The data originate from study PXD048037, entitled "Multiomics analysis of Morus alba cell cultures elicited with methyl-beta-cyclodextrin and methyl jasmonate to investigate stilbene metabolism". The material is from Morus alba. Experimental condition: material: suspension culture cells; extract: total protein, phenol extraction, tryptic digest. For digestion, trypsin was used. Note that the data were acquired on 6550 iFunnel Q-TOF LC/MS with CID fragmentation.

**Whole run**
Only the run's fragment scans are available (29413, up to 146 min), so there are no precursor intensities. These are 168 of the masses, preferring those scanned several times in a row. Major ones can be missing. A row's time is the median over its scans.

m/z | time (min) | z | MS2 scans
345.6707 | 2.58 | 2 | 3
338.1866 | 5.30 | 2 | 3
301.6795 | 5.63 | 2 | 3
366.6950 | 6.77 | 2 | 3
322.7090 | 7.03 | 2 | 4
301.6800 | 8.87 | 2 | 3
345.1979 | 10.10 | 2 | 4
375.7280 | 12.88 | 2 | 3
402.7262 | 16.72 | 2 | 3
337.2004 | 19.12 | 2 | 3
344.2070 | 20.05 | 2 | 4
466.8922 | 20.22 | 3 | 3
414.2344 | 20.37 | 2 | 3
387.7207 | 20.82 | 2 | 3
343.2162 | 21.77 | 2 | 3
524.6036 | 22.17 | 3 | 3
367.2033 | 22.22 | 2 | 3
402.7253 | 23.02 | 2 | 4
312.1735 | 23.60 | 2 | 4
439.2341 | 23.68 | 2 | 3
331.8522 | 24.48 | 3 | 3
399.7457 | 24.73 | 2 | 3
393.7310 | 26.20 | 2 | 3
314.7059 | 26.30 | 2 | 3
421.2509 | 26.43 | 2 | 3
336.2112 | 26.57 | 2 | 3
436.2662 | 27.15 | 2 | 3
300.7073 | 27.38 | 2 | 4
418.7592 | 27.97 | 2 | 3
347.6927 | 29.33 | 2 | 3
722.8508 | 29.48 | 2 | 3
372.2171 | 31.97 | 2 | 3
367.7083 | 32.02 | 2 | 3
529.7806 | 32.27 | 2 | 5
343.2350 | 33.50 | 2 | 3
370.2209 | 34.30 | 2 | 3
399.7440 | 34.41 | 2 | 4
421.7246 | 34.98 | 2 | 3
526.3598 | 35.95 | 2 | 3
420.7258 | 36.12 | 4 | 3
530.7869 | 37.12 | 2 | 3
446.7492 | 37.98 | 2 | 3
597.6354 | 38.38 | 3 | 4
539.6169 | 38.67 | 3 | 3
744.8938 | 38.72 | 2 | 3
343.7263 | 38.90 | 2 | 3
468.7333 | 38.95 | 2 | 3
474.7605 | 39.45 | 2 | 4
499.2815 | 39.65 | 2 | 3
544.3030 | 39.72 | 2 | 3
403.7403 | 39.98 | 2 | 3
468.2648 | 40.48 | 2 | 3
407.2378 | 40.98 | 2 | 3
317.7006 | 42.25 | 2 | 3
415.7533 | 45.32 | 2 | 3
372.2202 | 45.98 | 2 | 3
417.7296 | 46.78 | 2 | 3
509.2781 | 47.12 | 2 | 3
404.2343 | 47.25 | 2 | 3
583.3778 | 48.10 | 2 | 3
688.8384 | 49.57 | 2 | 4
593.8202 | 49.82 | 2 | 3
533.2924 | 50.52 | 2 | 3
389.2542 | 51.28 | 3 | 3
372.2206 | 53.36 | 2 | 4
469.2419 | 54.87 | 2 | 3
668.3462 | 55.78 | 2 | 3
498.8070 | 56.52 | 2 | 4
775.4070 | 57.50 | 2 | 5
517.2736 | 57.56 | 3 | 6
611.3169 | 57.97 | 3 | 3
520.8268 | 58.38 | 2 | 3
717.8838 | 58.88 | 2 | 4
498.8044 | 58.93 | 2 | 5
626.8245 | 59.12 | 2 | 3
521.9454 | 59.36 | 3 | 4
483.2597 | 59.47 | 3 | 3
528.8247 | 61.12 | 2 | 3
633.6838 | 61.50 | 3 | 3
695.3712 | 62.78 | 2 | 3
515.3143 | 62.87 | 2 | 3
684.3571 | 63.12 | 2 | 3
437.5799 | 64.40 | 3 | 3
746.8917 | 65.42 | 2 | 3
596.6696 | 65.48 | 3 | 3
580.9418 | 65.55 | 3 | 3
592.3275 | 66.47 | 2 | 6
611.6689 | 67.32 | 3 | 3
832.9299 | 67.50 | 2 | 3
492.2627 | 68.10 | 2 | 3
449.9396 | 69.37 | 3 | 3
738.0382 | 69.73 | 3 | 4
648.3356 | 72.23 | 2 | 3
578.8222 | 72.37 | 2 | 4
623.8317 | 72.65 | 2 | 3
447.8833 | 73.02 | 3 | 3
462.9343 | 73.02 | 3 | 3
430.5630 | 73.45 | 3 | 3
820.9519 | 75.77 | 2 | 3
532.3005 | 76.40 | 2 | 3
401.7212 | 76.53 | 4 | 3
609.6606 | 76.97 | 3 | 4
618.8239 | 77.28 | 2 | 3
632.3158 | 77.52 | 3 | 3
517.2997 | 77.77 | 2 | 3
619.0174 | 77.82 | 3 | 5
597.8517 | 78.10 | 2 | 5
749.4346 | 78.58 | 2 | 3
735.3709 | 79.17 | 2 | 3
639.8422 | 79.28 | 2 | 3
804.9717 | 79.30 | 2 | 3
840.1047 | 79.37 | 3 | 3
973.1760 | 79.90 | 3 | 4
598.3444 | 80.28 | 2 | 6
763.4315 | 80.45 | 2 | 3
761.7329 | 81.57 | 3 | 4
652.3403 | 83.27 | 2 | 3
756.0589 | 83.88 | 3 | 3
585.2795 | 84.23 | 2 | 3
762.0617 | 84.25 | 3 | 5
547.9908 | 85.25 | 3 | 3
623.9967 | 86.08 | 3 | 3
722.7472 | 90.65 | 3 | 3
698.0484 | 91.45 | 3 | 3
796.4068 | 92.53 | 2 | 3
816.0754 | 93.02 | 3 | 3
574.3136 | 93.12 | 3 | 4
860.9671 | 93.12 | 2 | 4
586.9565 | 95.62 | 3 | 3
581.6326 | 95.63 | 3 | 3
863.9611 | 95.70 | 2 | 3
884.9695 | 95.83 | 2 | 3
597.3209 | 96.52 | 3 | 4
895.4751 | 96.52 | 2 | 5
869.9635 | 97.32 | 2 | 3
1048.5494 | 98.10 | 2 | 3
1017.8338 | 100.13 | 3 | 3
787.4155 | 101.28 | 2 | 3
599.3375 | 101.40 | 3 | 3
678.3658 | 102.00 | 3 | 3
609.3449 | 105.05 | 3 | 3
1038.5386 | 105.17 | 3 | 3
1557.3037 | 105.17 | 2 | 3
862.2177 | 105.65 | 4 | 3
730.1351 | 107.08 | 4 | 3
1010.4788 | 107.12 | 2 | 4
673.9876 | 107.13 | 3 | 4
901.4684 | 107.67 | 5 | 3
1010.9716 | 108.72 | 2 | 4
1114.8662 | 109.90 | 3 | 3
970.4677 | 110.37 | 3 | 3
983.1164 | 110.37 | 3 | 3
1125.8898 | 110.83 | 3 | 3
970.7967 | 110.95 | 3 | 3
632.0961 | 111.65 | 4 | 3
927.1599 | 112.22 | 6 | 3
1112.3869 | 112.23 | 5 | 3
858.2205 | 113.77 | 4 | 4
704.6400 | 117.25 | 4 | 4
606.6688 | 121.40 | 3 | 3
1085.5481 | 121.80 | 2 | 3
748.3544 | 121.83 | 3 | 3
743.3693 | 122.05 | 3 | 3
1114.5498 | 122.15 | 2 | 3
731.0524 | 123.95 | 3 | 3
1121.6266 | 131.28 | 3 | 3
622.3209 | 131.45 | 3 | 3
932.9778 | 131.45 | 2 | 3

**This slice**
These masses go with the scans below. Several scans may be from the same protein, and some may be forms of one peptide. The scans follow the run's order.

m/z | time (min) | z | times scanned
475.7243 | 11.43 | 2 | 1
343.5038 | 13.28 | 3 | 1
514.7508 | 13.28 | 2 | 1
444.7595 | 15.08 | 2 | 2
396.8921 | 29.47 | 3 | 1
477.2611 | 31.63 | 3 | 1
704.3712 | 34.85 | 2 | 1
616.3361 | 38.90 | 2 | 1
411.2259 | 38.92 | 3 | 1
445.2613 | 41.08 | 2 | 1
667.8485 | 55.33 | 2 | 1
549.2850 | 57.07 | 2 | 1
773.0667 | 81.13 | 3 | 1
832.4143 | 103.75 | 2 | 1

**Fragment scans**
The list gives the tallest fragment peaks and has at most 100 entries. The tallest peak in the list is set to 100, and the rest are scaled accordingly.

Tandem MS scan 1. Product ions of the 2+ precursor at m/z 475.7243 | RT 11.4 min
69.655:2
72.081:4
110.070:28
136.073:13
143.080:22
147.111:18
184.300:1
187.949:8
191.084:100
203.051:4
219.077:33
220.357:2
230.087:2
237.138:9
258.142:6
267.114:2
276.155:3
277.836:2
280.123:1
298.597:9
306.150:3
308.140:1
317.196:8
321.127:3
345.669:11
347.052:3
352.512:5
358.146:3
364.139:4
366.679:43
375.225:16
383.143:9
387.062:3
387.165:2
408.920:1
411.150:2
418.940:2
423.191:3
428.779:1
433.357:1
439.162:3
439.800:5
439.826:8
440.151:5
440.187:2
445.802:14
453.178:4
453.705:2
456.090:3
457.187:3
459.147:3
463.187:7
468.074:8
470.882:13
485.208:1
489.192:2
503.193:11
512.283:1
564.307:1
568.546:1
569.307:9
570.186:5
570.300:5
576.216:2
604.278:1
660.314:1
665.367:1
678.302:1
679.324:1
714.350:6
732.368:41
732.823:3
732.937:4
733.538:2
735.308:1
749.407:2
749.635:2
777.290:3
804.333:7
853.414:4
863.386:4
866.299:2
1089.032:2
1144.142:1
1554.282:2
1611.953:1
Assigned peaks: 191.084 [a2], 732.368 [y6], 219.077 [b2], 110.070 [immonium H], 147.111 [y1], 375.225 [y3], 136.073 [immonium Y], 569.307 [y5], 804.333 [b7], 714.350 [y6-H2O], 258.142 [y2-H2O], 364.139 [b3-H2O], 72.081 [immonium V], 276.155 [y2], 439.162 [b4], 489.192 [int(MYGH)], 576.216 [b5], 512.283 [y4]
Top hit: SMYGHVEK
Confidence: very strong, 99%

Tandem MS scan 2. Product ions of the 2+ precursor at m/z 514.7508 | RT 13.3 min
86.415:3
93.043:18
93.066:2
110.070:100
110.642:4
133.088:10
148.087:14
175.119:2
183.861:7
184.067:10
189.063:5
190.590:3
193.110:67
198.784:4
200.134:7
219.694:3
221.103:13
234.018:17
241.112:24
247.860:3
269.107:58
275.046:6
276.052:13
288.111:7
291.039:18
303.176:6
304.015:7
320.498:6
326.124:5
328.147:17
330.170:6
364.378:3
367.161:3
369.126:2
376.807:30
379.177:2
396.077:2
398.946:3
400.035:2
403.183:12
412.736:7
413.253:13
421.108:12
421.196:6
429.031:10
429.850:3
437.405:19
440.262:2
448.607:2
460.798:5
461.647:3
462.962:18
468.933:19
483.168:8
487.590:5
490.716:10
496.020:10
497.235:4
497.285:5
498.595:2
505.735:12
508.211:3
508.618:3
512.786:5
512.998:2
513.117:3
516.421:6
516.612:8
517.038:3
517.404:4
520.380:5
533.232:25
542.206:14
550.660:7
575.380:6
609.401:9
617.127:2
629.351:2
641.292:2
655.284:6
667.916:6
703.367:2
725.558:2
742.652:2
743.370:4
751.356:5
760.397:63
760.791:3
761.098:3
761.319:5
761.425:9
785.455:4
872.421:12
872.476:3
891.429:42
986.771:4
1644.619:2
Assigned peaks: 110.070 [immonium H], 760.397 [y7], 269.107 [b2], 891.429 [y8], 241.112 [a2], 328.147 [b6 2+], 542.206 [b5], 655.284 [b6], 303.176 [y2], 326.124 [b3], 743.370 [y7-NH3], 175.119 [y1], 703.367 [y6]
Top hit: HMGSELAQR
Confidence: very strong, 99%

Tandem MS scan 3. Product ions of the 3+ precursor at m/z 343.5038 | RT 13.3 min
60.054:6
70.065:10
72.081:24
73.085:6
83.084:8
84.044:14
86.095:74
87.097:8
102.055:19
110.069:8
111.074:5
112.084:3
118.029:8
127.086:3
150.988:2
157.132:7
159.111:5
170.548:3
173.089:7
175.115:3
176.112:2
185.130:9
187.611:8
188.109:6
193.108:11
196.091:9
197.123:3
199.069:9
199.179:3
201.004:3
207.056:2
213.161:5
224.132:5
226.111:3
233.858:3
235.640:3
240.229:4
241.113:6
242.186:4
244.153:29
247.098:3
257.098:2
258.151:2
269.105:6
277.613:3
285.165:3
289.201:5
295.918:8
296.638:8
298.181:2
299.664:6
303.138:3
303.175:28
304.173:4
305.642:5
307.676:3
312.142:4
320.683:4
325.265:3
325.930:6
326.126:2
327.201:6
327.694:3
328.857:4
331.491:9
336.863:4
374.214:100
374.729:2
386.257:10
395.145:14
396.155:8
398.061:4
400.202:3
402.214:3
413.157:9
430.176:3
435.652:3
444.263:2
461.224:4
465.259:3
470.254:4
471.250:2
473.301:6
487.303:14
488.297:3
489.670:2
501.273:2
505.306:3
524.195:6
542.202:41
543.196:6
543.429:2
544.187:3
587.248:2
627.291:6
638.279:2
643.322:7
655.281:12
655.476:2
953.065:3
Same neutral mass as scan 2, at another charge and at about the same time. The peaks in common include scan 2's b2, b3, b5, b6, y1 and y2.
Assigned peaks: 374.214 [y3], 86.095 [immonium L/I], 542.202 [b5], 244.153 [y4 2+], 303.175 [y2], 102.055 [immonium E], 84.044 [immonium E-H2O], 487.303 [y4], 395.145 [b4-H2O], 655.281 [b6], 413.157 [b4], 187.611 [y3 2+], 87.097 [immonium L/I iso1], 110.069 [immonium H], 299.664 [y5-H2O 2+], 269.105 [b2], 524.195 [b5-H2O], 627.291 [a6], 241.113 [a2], 285.165 [y2-H2O], 175.115 [y1], 235.640 [y4-NH3 2+], 326.126 [b3]
Top hit: HMGSELAQR
Confidence: very strong, 99%

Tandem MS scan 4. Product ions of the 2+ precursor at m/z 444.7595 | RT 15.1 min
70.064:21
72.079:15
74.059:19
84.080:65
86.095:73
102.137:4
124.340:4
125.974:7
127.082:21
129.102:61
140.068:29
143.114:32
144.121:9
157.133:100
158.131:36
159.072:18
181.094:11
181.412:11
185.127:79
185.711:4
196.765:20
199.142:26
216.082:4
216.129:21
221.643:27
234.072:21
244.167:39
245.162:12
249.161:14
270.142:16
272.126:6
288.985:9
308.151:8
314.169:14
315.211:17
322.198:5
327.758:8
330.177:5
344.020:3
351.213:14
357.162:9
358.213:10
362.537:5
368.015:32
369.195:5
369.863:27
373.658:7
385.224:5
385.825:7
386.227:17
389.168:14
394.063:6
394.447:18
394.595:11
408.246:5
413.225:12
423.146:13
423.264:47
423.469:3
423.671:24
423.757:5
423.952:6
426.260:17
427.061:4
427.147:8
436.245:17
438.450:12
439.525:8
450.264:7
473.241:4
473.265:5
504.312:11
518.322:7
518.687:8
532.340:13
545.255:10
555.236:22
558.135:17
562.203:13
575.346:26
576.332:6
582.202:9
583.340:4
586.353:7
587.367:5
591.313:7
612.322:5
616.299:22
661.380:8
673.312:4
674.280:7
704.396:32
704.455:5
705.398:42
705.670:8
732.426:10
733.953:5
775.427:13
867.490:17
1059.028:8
Assigned peaks: 157.133 [a2], 185.127 [b2], 86.095 [immonium L/I], 84.080 [immonium K-NH3], 129.102 [y1-H2O], 704.396 [y6], 575.346 [y5], 216.129 [y2-H2O], 436.245 [prec-NH3 2+], 72.079 [immonium V], 314.169 [b3], 775.427 [y7], 504.312 [y4]
Top hit: LAEAVK[Carbamyl]SK
Confidence: very weak, 35%

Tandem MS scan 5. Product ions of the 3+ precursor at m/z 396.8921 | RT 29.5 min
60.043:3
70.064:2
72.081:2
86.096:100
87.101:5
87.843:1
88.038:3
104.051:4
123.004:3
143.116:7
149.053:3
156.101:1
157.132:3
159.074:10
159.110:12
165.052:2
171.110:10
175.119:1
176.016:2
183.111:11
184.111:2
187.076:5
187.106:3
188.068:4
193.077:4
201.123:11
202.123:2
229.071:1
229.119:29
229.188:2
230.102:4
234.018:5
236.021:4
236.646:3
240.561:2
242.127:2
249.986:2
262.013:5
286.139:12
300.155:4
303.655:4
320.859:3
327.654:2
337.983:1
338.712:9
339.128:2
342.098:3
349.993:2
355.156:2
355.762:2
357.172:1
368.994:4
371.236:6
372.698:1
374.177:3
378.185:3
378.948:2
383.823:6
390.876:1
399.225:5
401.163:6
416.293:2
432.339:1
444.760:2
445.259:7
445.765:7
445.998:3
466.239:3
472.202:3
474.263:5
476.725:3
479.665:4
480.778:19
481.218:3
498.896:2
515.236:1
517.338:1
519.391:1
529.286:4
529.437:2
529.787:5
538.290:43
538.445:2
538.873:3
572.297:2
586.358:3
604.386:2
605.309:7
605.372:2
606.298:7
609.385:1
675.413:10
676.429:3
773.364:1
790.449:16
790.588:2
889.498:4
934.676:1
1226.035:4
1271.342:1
Assigned peaks: 86.096 [immonium L/I], 538.290 [y10 2+], 229.119 [b2], 480.778 [y9 2+], 790.449 [y7], 286.139 [int(DAV)], 201.123 [a2], 675.413 [y6], 445.765 [y8 2+ iso1], 445.259 [y8 2+], 399.225 [b4], 529.787 [y10-NH3 2+], 87.101 [immonium L/I iso1], 300.155 [b3], 529.286 [y10-H2O 2+], 889.498 [y8], 586.358 [y5-H2O], 88.038 [immonium D], 604.386 [y5], 416.293 [y3], 72.081 [immonium V], 517.338 [y4], 175.119 [y1], 773.364 [b8]
Top hit: IDAVDASTIKR
Confidence: very strong, 99%

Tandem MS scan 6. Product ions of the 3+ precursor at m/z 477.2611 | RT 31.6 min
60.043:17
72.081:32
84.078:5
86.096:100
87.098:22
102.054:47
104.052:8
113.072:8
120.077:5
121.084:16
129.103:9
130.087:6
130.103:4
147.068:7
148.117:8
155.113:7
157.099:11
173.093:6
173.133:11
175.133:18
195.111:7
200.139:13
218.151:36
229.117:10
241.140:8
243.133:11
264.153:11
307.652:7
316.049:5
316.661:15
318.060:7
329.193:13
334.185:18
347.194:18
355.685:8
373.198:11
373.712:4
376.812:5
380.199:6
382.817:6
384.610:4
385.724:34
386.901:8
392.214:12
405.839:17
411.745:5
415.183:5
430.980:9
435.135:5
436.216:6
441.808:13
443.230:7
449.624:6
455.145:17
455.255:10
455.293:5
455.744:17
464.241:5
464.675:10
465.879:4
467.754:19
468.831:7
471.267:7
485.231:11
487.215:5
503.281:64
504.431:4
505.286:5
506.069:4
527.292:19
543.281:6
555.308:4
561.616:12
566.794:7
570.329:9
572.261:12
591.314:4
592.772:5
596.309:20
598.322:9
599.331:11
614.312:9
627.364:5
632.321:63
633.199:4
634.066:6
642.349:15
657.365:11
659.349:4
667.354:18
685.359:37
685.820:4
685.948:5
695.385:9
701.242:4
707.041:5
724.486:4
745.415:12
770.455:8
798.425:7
Assigned peaks: 86.096 [immonium L/I], 503.281 [y5], 632.321 [y6], 102.054 [immonium E], 685.359 [b7], 218.151 [y2], 72.081 [immonium V], 527.292 [b5], 347.194 [y3], 334.185 [b7-H2O 2+], 667.354 [b7-H2O], 60.043 [immonium S], 316.661 [y6 2+], 200.139 [y2-H2O], 745.415 [y7], 264.153 [b5 2+], 657.365 [a7], 614.312 [y6-H2O], 129.103 [y1-H2O], 598.322 [b6], 443.230 [y9-H2O 2+], 130.087 [y1-NH3], 464.241 [b9 2+], 415.183 [int(EGVE)]
Top hit: IREGAASIEGVEAK
Confidence: very strong, 99%

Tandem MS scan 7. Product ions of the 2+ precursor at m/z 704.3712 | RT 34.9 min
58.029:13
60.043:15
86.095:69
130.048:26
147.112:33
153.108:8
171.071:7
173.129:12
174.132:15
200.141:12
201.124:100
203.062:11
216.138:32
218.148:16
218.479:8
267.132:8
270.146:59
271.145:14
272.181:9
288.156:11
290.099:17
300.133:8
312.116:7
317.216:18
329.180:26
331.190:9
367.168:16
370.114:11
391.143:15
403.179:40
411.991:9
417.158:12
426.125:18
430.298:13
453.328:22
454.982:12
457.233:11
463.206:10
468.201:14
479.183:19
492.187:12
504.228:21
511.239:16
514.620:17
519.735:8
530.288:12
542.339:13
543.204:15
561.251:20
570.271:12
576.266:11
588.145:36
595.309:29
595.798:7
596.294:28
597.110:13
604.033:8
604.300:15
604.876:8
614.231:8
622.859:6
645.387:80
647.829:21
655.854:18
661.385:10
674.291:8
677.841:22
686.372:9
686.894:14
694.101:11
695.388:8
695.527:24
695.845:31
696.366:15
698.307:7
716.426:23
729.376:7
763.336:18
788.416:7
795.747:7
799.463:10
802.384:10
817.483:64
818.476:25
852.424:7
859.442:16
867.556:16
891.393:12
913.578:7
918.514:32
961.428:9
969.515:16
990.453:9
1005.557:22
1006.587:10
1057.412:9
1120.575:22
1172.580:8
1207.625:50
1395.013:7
Assigned peaks: 201.124 [b2], 645.387 [y6], 86.095 [immonium L/I], 817.483 [y8], 270.146 [b3-H2O], 1207.625 [y12], 403.179 [b4], 147.112 [y1], 918.514 [y9], 695.845 [prec-NH3 2+], 595.309 [y12-H2O 2+], 329.180 [int(SQL)], 716.426 [y7], 1120.575 [y11], 1005.557 [y10], 647.829 [y13 2+], 317.216 [y3], 763.336 [b8], 218.148 [y2], 391.143 [int(SDST)], 604.300 [y12 2+], 60.043 [immonium S], 430.298 [y4], 173.129 [a2], 288.156 [b3], 799.463 [y8-H2O], 961.428 [b10-NH3], 1172.580 [b12-H2O], 674.291 [b7-H2O], 595.798 [y12-NH3 2+]
Top hit: LSSDSTTASQLVAK
Confidence: very strong, 99%

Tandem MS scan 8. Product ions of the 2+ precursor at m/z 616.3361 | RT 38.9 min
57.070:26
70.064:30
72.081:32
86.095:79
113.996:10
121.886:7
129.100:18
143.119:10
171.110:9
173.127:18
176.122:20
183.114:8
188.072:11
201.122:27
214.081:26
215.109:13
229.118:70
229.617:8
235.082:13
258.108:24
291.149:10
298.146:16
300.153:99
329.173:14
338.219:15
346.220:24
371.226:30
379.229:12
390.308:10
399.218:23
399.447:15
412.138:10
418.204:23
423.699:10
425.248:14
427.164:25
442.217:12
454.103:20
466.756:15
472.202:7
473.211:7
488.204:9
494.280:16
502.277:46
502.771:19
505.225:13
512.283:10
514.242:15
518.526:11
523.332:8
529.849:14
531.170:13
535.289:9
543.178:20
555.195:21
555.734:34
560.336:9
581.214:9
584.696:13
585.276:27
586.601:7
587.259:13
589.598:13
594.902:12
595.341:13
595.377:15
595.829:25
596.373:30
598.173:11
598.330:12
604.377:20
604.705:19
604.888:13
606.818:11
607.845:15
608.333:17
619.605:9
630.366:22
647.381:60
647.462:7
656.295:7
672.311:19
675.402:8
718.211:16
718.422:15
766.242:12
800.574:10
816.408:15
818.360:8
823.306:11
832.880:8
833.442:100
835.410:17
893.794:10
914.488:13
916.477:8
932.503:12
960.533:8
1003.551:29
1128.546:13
Compared with scan 5, the neutral mass is about 43.00 Da heavier. The peaks in common include scan 5's b2, b3 and b4. Moved by the same mass, divided by the ion's charge: that scan's y5 to 647.381, y6 to 718.422, y7 to 833.442, y8 to 932.503, y8 2+ to 466.756.
Assigned peaks: 833.442 [y7], 300.153 [b3], 86.095 [immonium L/I], 229.118 [b2], 647.381 [y5], 502.277 [y9 2+], 72.081 [immonium V], 371.226 [a4], 1003.551 [y9], 585.276 [b6], 201.122 [a2], 346.220 [y2], 399.218 [b4], 630.366 [y5-NH3], 672.311 [b7], 816.408 [y7-NH3], 718.422 [y6], 466.756 [y8 2+], 514.242 [b5], 914.488 [y8-H2O], 932.503 [y8]
Top hit: IDAVDASTIK[Carbamyl]R
Confidence: moderate, 70%

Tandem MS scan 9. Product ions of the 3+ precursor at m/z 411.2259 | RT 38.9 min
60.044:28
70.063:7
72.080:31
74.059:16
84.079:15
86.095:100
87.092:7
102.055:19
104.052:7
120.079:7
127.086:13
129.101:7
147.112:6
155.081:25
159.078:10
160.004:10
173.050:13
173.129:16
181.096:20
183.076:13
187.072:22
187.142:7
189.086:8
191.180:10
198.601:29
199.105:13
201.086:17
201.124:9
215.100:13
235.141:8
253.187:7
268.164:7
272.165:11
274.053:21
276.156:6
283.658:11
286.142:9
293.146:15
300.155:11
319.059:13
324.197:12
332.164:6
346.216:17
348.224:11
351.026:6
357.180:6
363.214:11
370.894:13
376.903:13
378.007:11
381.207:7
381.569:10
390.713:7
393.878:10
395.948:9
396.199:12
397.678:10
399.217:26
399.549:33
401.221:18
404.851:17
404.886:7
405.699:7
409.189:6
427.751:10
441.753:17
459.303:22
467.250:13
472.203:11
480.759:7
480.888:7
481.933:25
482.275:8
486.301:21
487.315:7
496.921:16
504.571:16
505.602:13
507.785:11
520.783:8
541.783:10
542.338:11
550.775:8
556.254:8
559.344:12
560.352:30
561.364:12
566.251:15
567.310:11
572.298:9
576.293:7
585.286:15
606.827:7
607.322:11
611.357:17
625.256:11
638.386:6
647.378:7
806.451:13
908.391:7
Against scan 5, this peptide measures about 43.00 Da heavier. Shared peaks include that scan's b3 and b4. Moved by the same mass: that scan's y3 to 459.303, y4 to 560.352, y5 to 647.378.
Assigned peaks: 86.095 [immonium L/I], 72.080 [immonium V], 560.352 [y4], 60.044 [immonium S], 399.217 [b4], 459.303 [y3], 346.216 [y2], 74.059 [immonium T], 585.286 [b6], 324.197 [y5 2+], 272.165 [a3], 300.155 [b3], 542.338 [y4-H2O], 201.124 [a2], 381.207 [b4-H2O], 647.378 [y5]
Top hit: IDAVDASTIK[Carbamyl]R
Confidence: weak, 55%

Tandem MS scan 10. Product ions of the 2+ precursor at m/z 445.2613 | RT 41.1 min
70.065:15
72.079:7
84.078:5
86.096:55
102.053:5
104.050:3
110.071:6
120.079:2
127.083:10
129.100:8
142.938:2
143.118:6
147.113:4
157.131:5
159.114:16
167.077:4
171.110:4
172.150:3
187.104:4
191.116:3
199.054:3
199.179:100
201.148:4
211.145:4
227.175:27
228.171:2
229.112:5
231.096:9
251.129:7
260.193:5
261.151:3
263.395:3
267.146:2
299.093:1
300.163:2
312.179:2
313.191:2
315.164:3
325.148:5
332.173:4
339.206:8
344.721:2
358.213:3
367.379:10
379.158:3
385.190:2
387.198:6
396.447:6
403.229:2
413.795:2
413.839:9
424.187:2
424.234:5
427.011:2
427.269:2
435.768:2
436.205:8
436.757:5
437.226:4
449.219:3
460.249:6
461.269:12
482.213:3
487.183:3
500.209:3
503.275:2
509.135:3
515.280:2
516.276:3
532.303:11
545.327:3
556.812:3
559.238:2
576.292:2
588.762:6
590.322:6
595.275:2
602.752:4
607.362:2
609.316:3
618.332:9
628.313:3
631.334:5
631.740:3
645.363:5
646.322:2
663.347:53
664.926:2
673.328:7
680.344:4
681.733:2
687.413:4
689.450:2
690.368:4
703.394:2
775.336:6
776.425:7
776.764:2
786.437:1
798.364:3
Assigned peaks: 199.179 [a2], 86.096 [immonium L/I], 663.347 [y6], 227.175 [b2], 461.269 [y4], 532.303 [y5], 129.100 [y1-H2O], 776.425 [y7], 436.757 [prec-NH3 2+], 147.113 [y1], 332.173 [y6 2+], 516.276 [b5], 315.164 [int(SIN)], 104.050 [immonium M], 358.213 [b3], 261.151 [y2], 515.280 [y5-NH3], 646.322 [y6-NH3]
Top hit: LIMASINK
Confidence: very strong, 99%

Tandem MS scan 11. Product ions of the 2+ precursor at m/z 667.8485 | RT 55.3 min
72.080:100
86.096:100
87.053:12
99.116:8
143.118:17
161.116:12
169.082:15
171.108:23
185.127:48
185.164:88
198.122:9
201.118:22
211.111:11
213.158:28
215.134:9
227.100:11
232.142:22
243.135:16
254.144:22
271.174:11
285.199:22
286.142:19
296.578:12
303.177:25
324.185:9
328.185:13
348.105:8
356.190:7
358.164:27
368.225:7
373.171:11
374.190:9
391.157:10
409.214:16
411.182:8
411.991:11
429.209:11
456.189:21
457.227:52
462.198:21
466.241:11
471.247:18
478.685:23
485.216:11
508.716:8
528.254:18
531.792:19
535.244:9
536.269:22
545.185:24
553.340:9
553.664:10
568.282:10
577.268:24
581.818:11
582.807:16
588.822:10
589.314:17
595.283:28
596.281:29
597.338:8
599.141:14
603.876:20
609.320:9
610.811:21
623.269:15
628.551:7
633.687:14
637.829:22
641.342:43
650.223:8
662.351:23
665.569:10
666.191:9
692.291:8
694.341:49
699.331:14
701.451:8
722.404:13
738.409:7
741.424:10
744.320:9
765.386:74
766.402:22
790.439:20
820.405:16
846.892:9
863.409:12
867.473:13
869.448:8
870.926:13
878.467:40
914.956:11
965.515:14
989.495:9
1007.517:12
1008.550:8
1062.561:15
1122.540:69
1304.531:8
Assigned peaks: 86.096 [immonium L/I], 72.080 [immonium V], 185.164 [a2], 765.386 [y7], 1122.540 [y10], 457.227 [b4], 694.341 [y6], 185.127 [int(IA)], 641.342 [b6], 878.467 [y8], 595.283 [y5], 213.158 [b2], 303.177 [y3], 577.268 [y5-H2O], 232.142 [y2], 243.135 [int(EI)], 328.185 [b3], 722.404 [b7-H2O], 1007.517 [y9], 466.241 [y4], 374.190 [y7-H2O 2+], 609.320 [y11-H2O 2+], 989.495 [y9-H2O], 869.448 [b8]
Top hit: VIDEIAVEYAGR
Confidence: very strong, 99%

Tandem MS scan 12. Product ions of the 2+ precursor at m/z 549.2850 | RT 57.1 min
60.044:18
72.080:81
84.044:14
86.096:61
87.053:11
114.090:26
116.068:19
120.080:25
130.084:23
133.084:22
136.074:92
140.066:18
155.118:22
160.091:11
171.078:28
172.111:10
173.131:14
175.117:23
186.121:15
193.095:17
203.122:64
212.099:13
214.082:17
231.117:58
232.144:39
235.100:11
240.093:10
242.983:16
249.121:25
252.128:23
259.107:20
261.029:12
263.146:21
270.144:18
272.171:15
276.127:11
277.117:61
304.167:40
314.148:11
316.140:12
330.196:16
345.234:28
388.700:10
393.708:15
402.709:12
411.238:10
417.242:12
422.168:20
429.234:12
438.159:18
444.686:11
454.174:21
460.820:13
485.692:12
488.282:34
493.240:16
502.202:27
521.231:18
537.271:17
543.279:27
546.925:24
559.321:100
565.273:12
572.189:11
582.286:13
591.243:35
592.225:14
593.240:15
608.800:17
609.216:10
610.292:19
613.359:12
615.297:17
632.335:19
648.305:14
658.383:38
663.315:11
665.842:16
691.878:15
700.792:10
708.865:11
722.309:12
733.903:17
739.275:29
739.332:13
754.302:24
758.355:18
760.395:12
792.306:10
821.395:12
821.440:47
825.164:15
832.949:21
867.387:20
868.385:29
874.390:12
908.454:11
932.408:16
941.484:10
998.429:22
Assigned peaks: 559.321 [y5], 136.074 [immonium Y], 72.080 [immonium V], 277.117 [b2], 86.096 [immonium L/I], 821.440 [y7], 304.167 [y2], 658.383 [y6], 488.282 [y4], 249.121 [a2], 120.080 [immonium F], 175.117 [y1], 422.168 [b3-H2O], 259.107 [b2-H2O], 610.292 [b5], 521.231 [b4-H2O], 84.044 [immonium E-H2O], 582.286 [a5], 402.709 [y7-NH3 2+], 417.242 [y3], 663.315 [b6-H2O]
Top hit: EFYVAAIER
Confidence: very strong, 99%

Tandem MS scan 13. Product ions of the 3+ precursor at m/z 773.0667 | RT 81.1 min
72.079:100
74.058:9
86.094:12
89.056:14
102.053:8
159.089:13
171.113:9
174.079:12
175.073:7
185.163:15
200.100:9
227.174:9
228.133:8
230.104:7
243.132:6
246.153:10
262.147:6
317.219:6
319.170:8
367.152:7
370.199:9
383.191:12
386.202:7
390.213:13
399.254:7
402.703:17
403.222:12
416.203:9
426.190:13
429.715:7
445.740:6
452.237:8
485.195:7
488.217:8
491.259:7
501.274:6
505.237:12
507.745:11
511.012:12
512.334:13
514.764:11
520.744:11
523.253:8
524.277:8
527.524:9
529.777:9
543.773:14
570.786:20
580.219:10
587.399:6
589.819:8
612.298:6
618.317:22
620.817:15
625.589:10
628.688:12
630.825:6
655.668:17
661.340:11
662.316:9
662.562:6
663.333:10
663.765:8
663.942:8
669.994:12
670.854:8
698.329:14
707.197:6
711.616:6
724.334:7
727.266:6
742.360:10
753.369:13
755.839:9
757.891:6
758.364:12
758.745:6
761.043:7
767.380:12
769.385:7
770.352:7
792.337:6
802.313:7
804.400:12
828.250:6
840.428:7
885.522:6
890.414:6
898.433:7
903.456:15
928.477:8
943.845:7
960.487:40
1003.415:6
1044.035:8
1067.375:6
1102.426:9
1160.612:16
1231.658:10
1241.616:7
Assigned peaks: 72.079 [immonium V], 960.487 [y9], 618.317 [y6], 402.703 [y7 2+], 1160.612 [y11], 903.456 [y8], 698.329 [b7-NH3], 390.213 [y4], 159.089 [immonium W], 383.191 [b4-H2O], 86.094 [immonium L/I], 804.400 [y7], 505.237 [y5], 767.380 [prec-NH3 3+], 1231.658 [y12], 171.113 [b2], 452.237 [y8 2+], 488.217 [y5-NH3], 319.170 [y3], 1241.616 [b13-NH3], 769.385 [b8-NH3], 386.202 [int(SNLA)], 262.147 [y2], 757.891 [y15-NH3 2+]
Top hit: VATESNLAAQTATVGVWIDAGSR
Confidence: very strong, 99%

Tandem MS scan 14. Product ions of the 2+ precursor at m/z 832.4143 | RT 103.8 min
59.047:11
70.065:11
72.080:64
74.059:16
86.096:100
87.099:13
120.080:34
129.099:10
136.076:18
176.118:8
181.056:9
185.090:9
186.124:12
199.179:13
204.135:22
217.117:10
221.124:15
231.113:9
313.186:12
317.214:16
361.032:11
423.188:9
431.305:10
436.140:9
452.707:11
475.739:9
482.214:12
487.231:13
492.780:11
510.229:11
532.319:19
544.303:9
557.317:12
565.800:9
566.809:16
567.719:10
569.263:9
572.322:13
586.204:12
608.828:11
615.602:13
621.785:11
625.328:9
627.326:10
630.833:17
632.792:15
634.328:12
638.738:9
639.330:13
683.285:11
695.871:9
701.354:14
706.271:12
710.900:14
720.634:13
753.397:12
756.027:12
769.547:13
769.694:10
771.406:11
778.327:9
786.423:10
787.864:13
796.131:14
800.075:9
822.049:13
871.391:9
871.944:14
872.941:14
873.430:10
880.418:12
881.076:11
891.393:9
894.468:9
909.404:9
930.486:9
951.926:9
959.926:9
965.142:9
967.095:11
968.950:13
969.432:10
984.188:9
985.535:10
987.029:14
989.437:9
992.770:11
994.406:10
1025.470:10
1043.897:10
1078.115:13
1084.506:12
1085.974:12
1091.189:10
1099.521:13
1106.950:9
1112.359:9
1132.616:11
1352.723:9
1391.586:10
Assigned peaks: no ion series assigned
Top hit: no reliable match

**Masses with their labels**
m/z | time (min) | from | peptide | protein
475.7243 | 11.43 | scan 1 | SMYGHVEK | NAD(P)H dehydrogenase (quinone) (W9SHP8)
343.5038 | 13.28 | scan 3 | HMGSELAQR | mitochondrial processing peptidase (W9QID6)
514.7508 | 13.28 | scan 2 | HMGSELAQR | mitochondrial processing peptidase (W9QID6)
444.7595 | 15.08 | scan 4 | LAEAVK[Carbamyl]SK (only a guess) | mitochondrial processing peptidase (W9QID6), if the peptide is right
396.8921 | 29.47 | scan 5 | IDAVDASTIKR | mitochondrial processing peptidase (W9QID6)
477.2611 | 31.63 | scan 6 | IREGAASIEGVEAK | NAD(P)H dehydrogenase (quinone) (W9SHP8)
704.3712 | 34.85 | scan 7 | LSSDSTTASQLVAK | mitochondrial processing peptidase (W9QID6)
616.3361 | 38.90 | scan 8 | IDAVDASTIK[Carbamyl]R (uncertain) | mitochondrial processing peptidase (W9QID6), if the peptide is right
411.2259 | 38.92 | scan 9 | IDAVDASTIK[Carbamyl]R (uncertain) | mitochondrial processing peptidase (W9QID6), if the peptide is right
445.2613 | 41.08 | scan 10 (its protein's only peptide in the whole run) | LIMASINK | Glutamate decarboxylase (W9RAV1) (rests on one peptide)
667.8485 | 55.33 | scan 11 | VIDEIAVEYAGR | Thioredoxin M3 (W9RYA9)
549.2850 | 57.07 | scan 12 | EFYVAAIER | Thioredoxin M3 (W9RYA9)
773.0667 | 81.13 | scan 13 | VATESNLAAQTATVGVWIDAGSR | mitochondrial processing peptidase (W9QID6)
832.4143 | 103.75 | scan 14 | unlabelled | -

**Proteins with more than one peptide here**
- Scans 1 and 6: 2 peptides of NAD(P)H dehydrogenase (quinone) (L484_002936, W9SHP8, Morus notabilis). These scans cover residues 11-18 and 23-36 of its 203 residues.
- Scans 2, 3, 5, 7 and 13: 4 peptides of mitochondrial processing peptidase (L484_021009, W9QID6, Morus notabilis). These scans cover residues 111-133, 306-319, 377-385 and 487-497 of its 534 residues. Scans 4, 8 and 9 may belong here too.
- Scans 11 and 12: 2 peptides of Thioredoxin M3 (L484_027517, W9RYA9, Morus notabilis). These scans cover residues 104-115 and 160-168 of its 172 residues.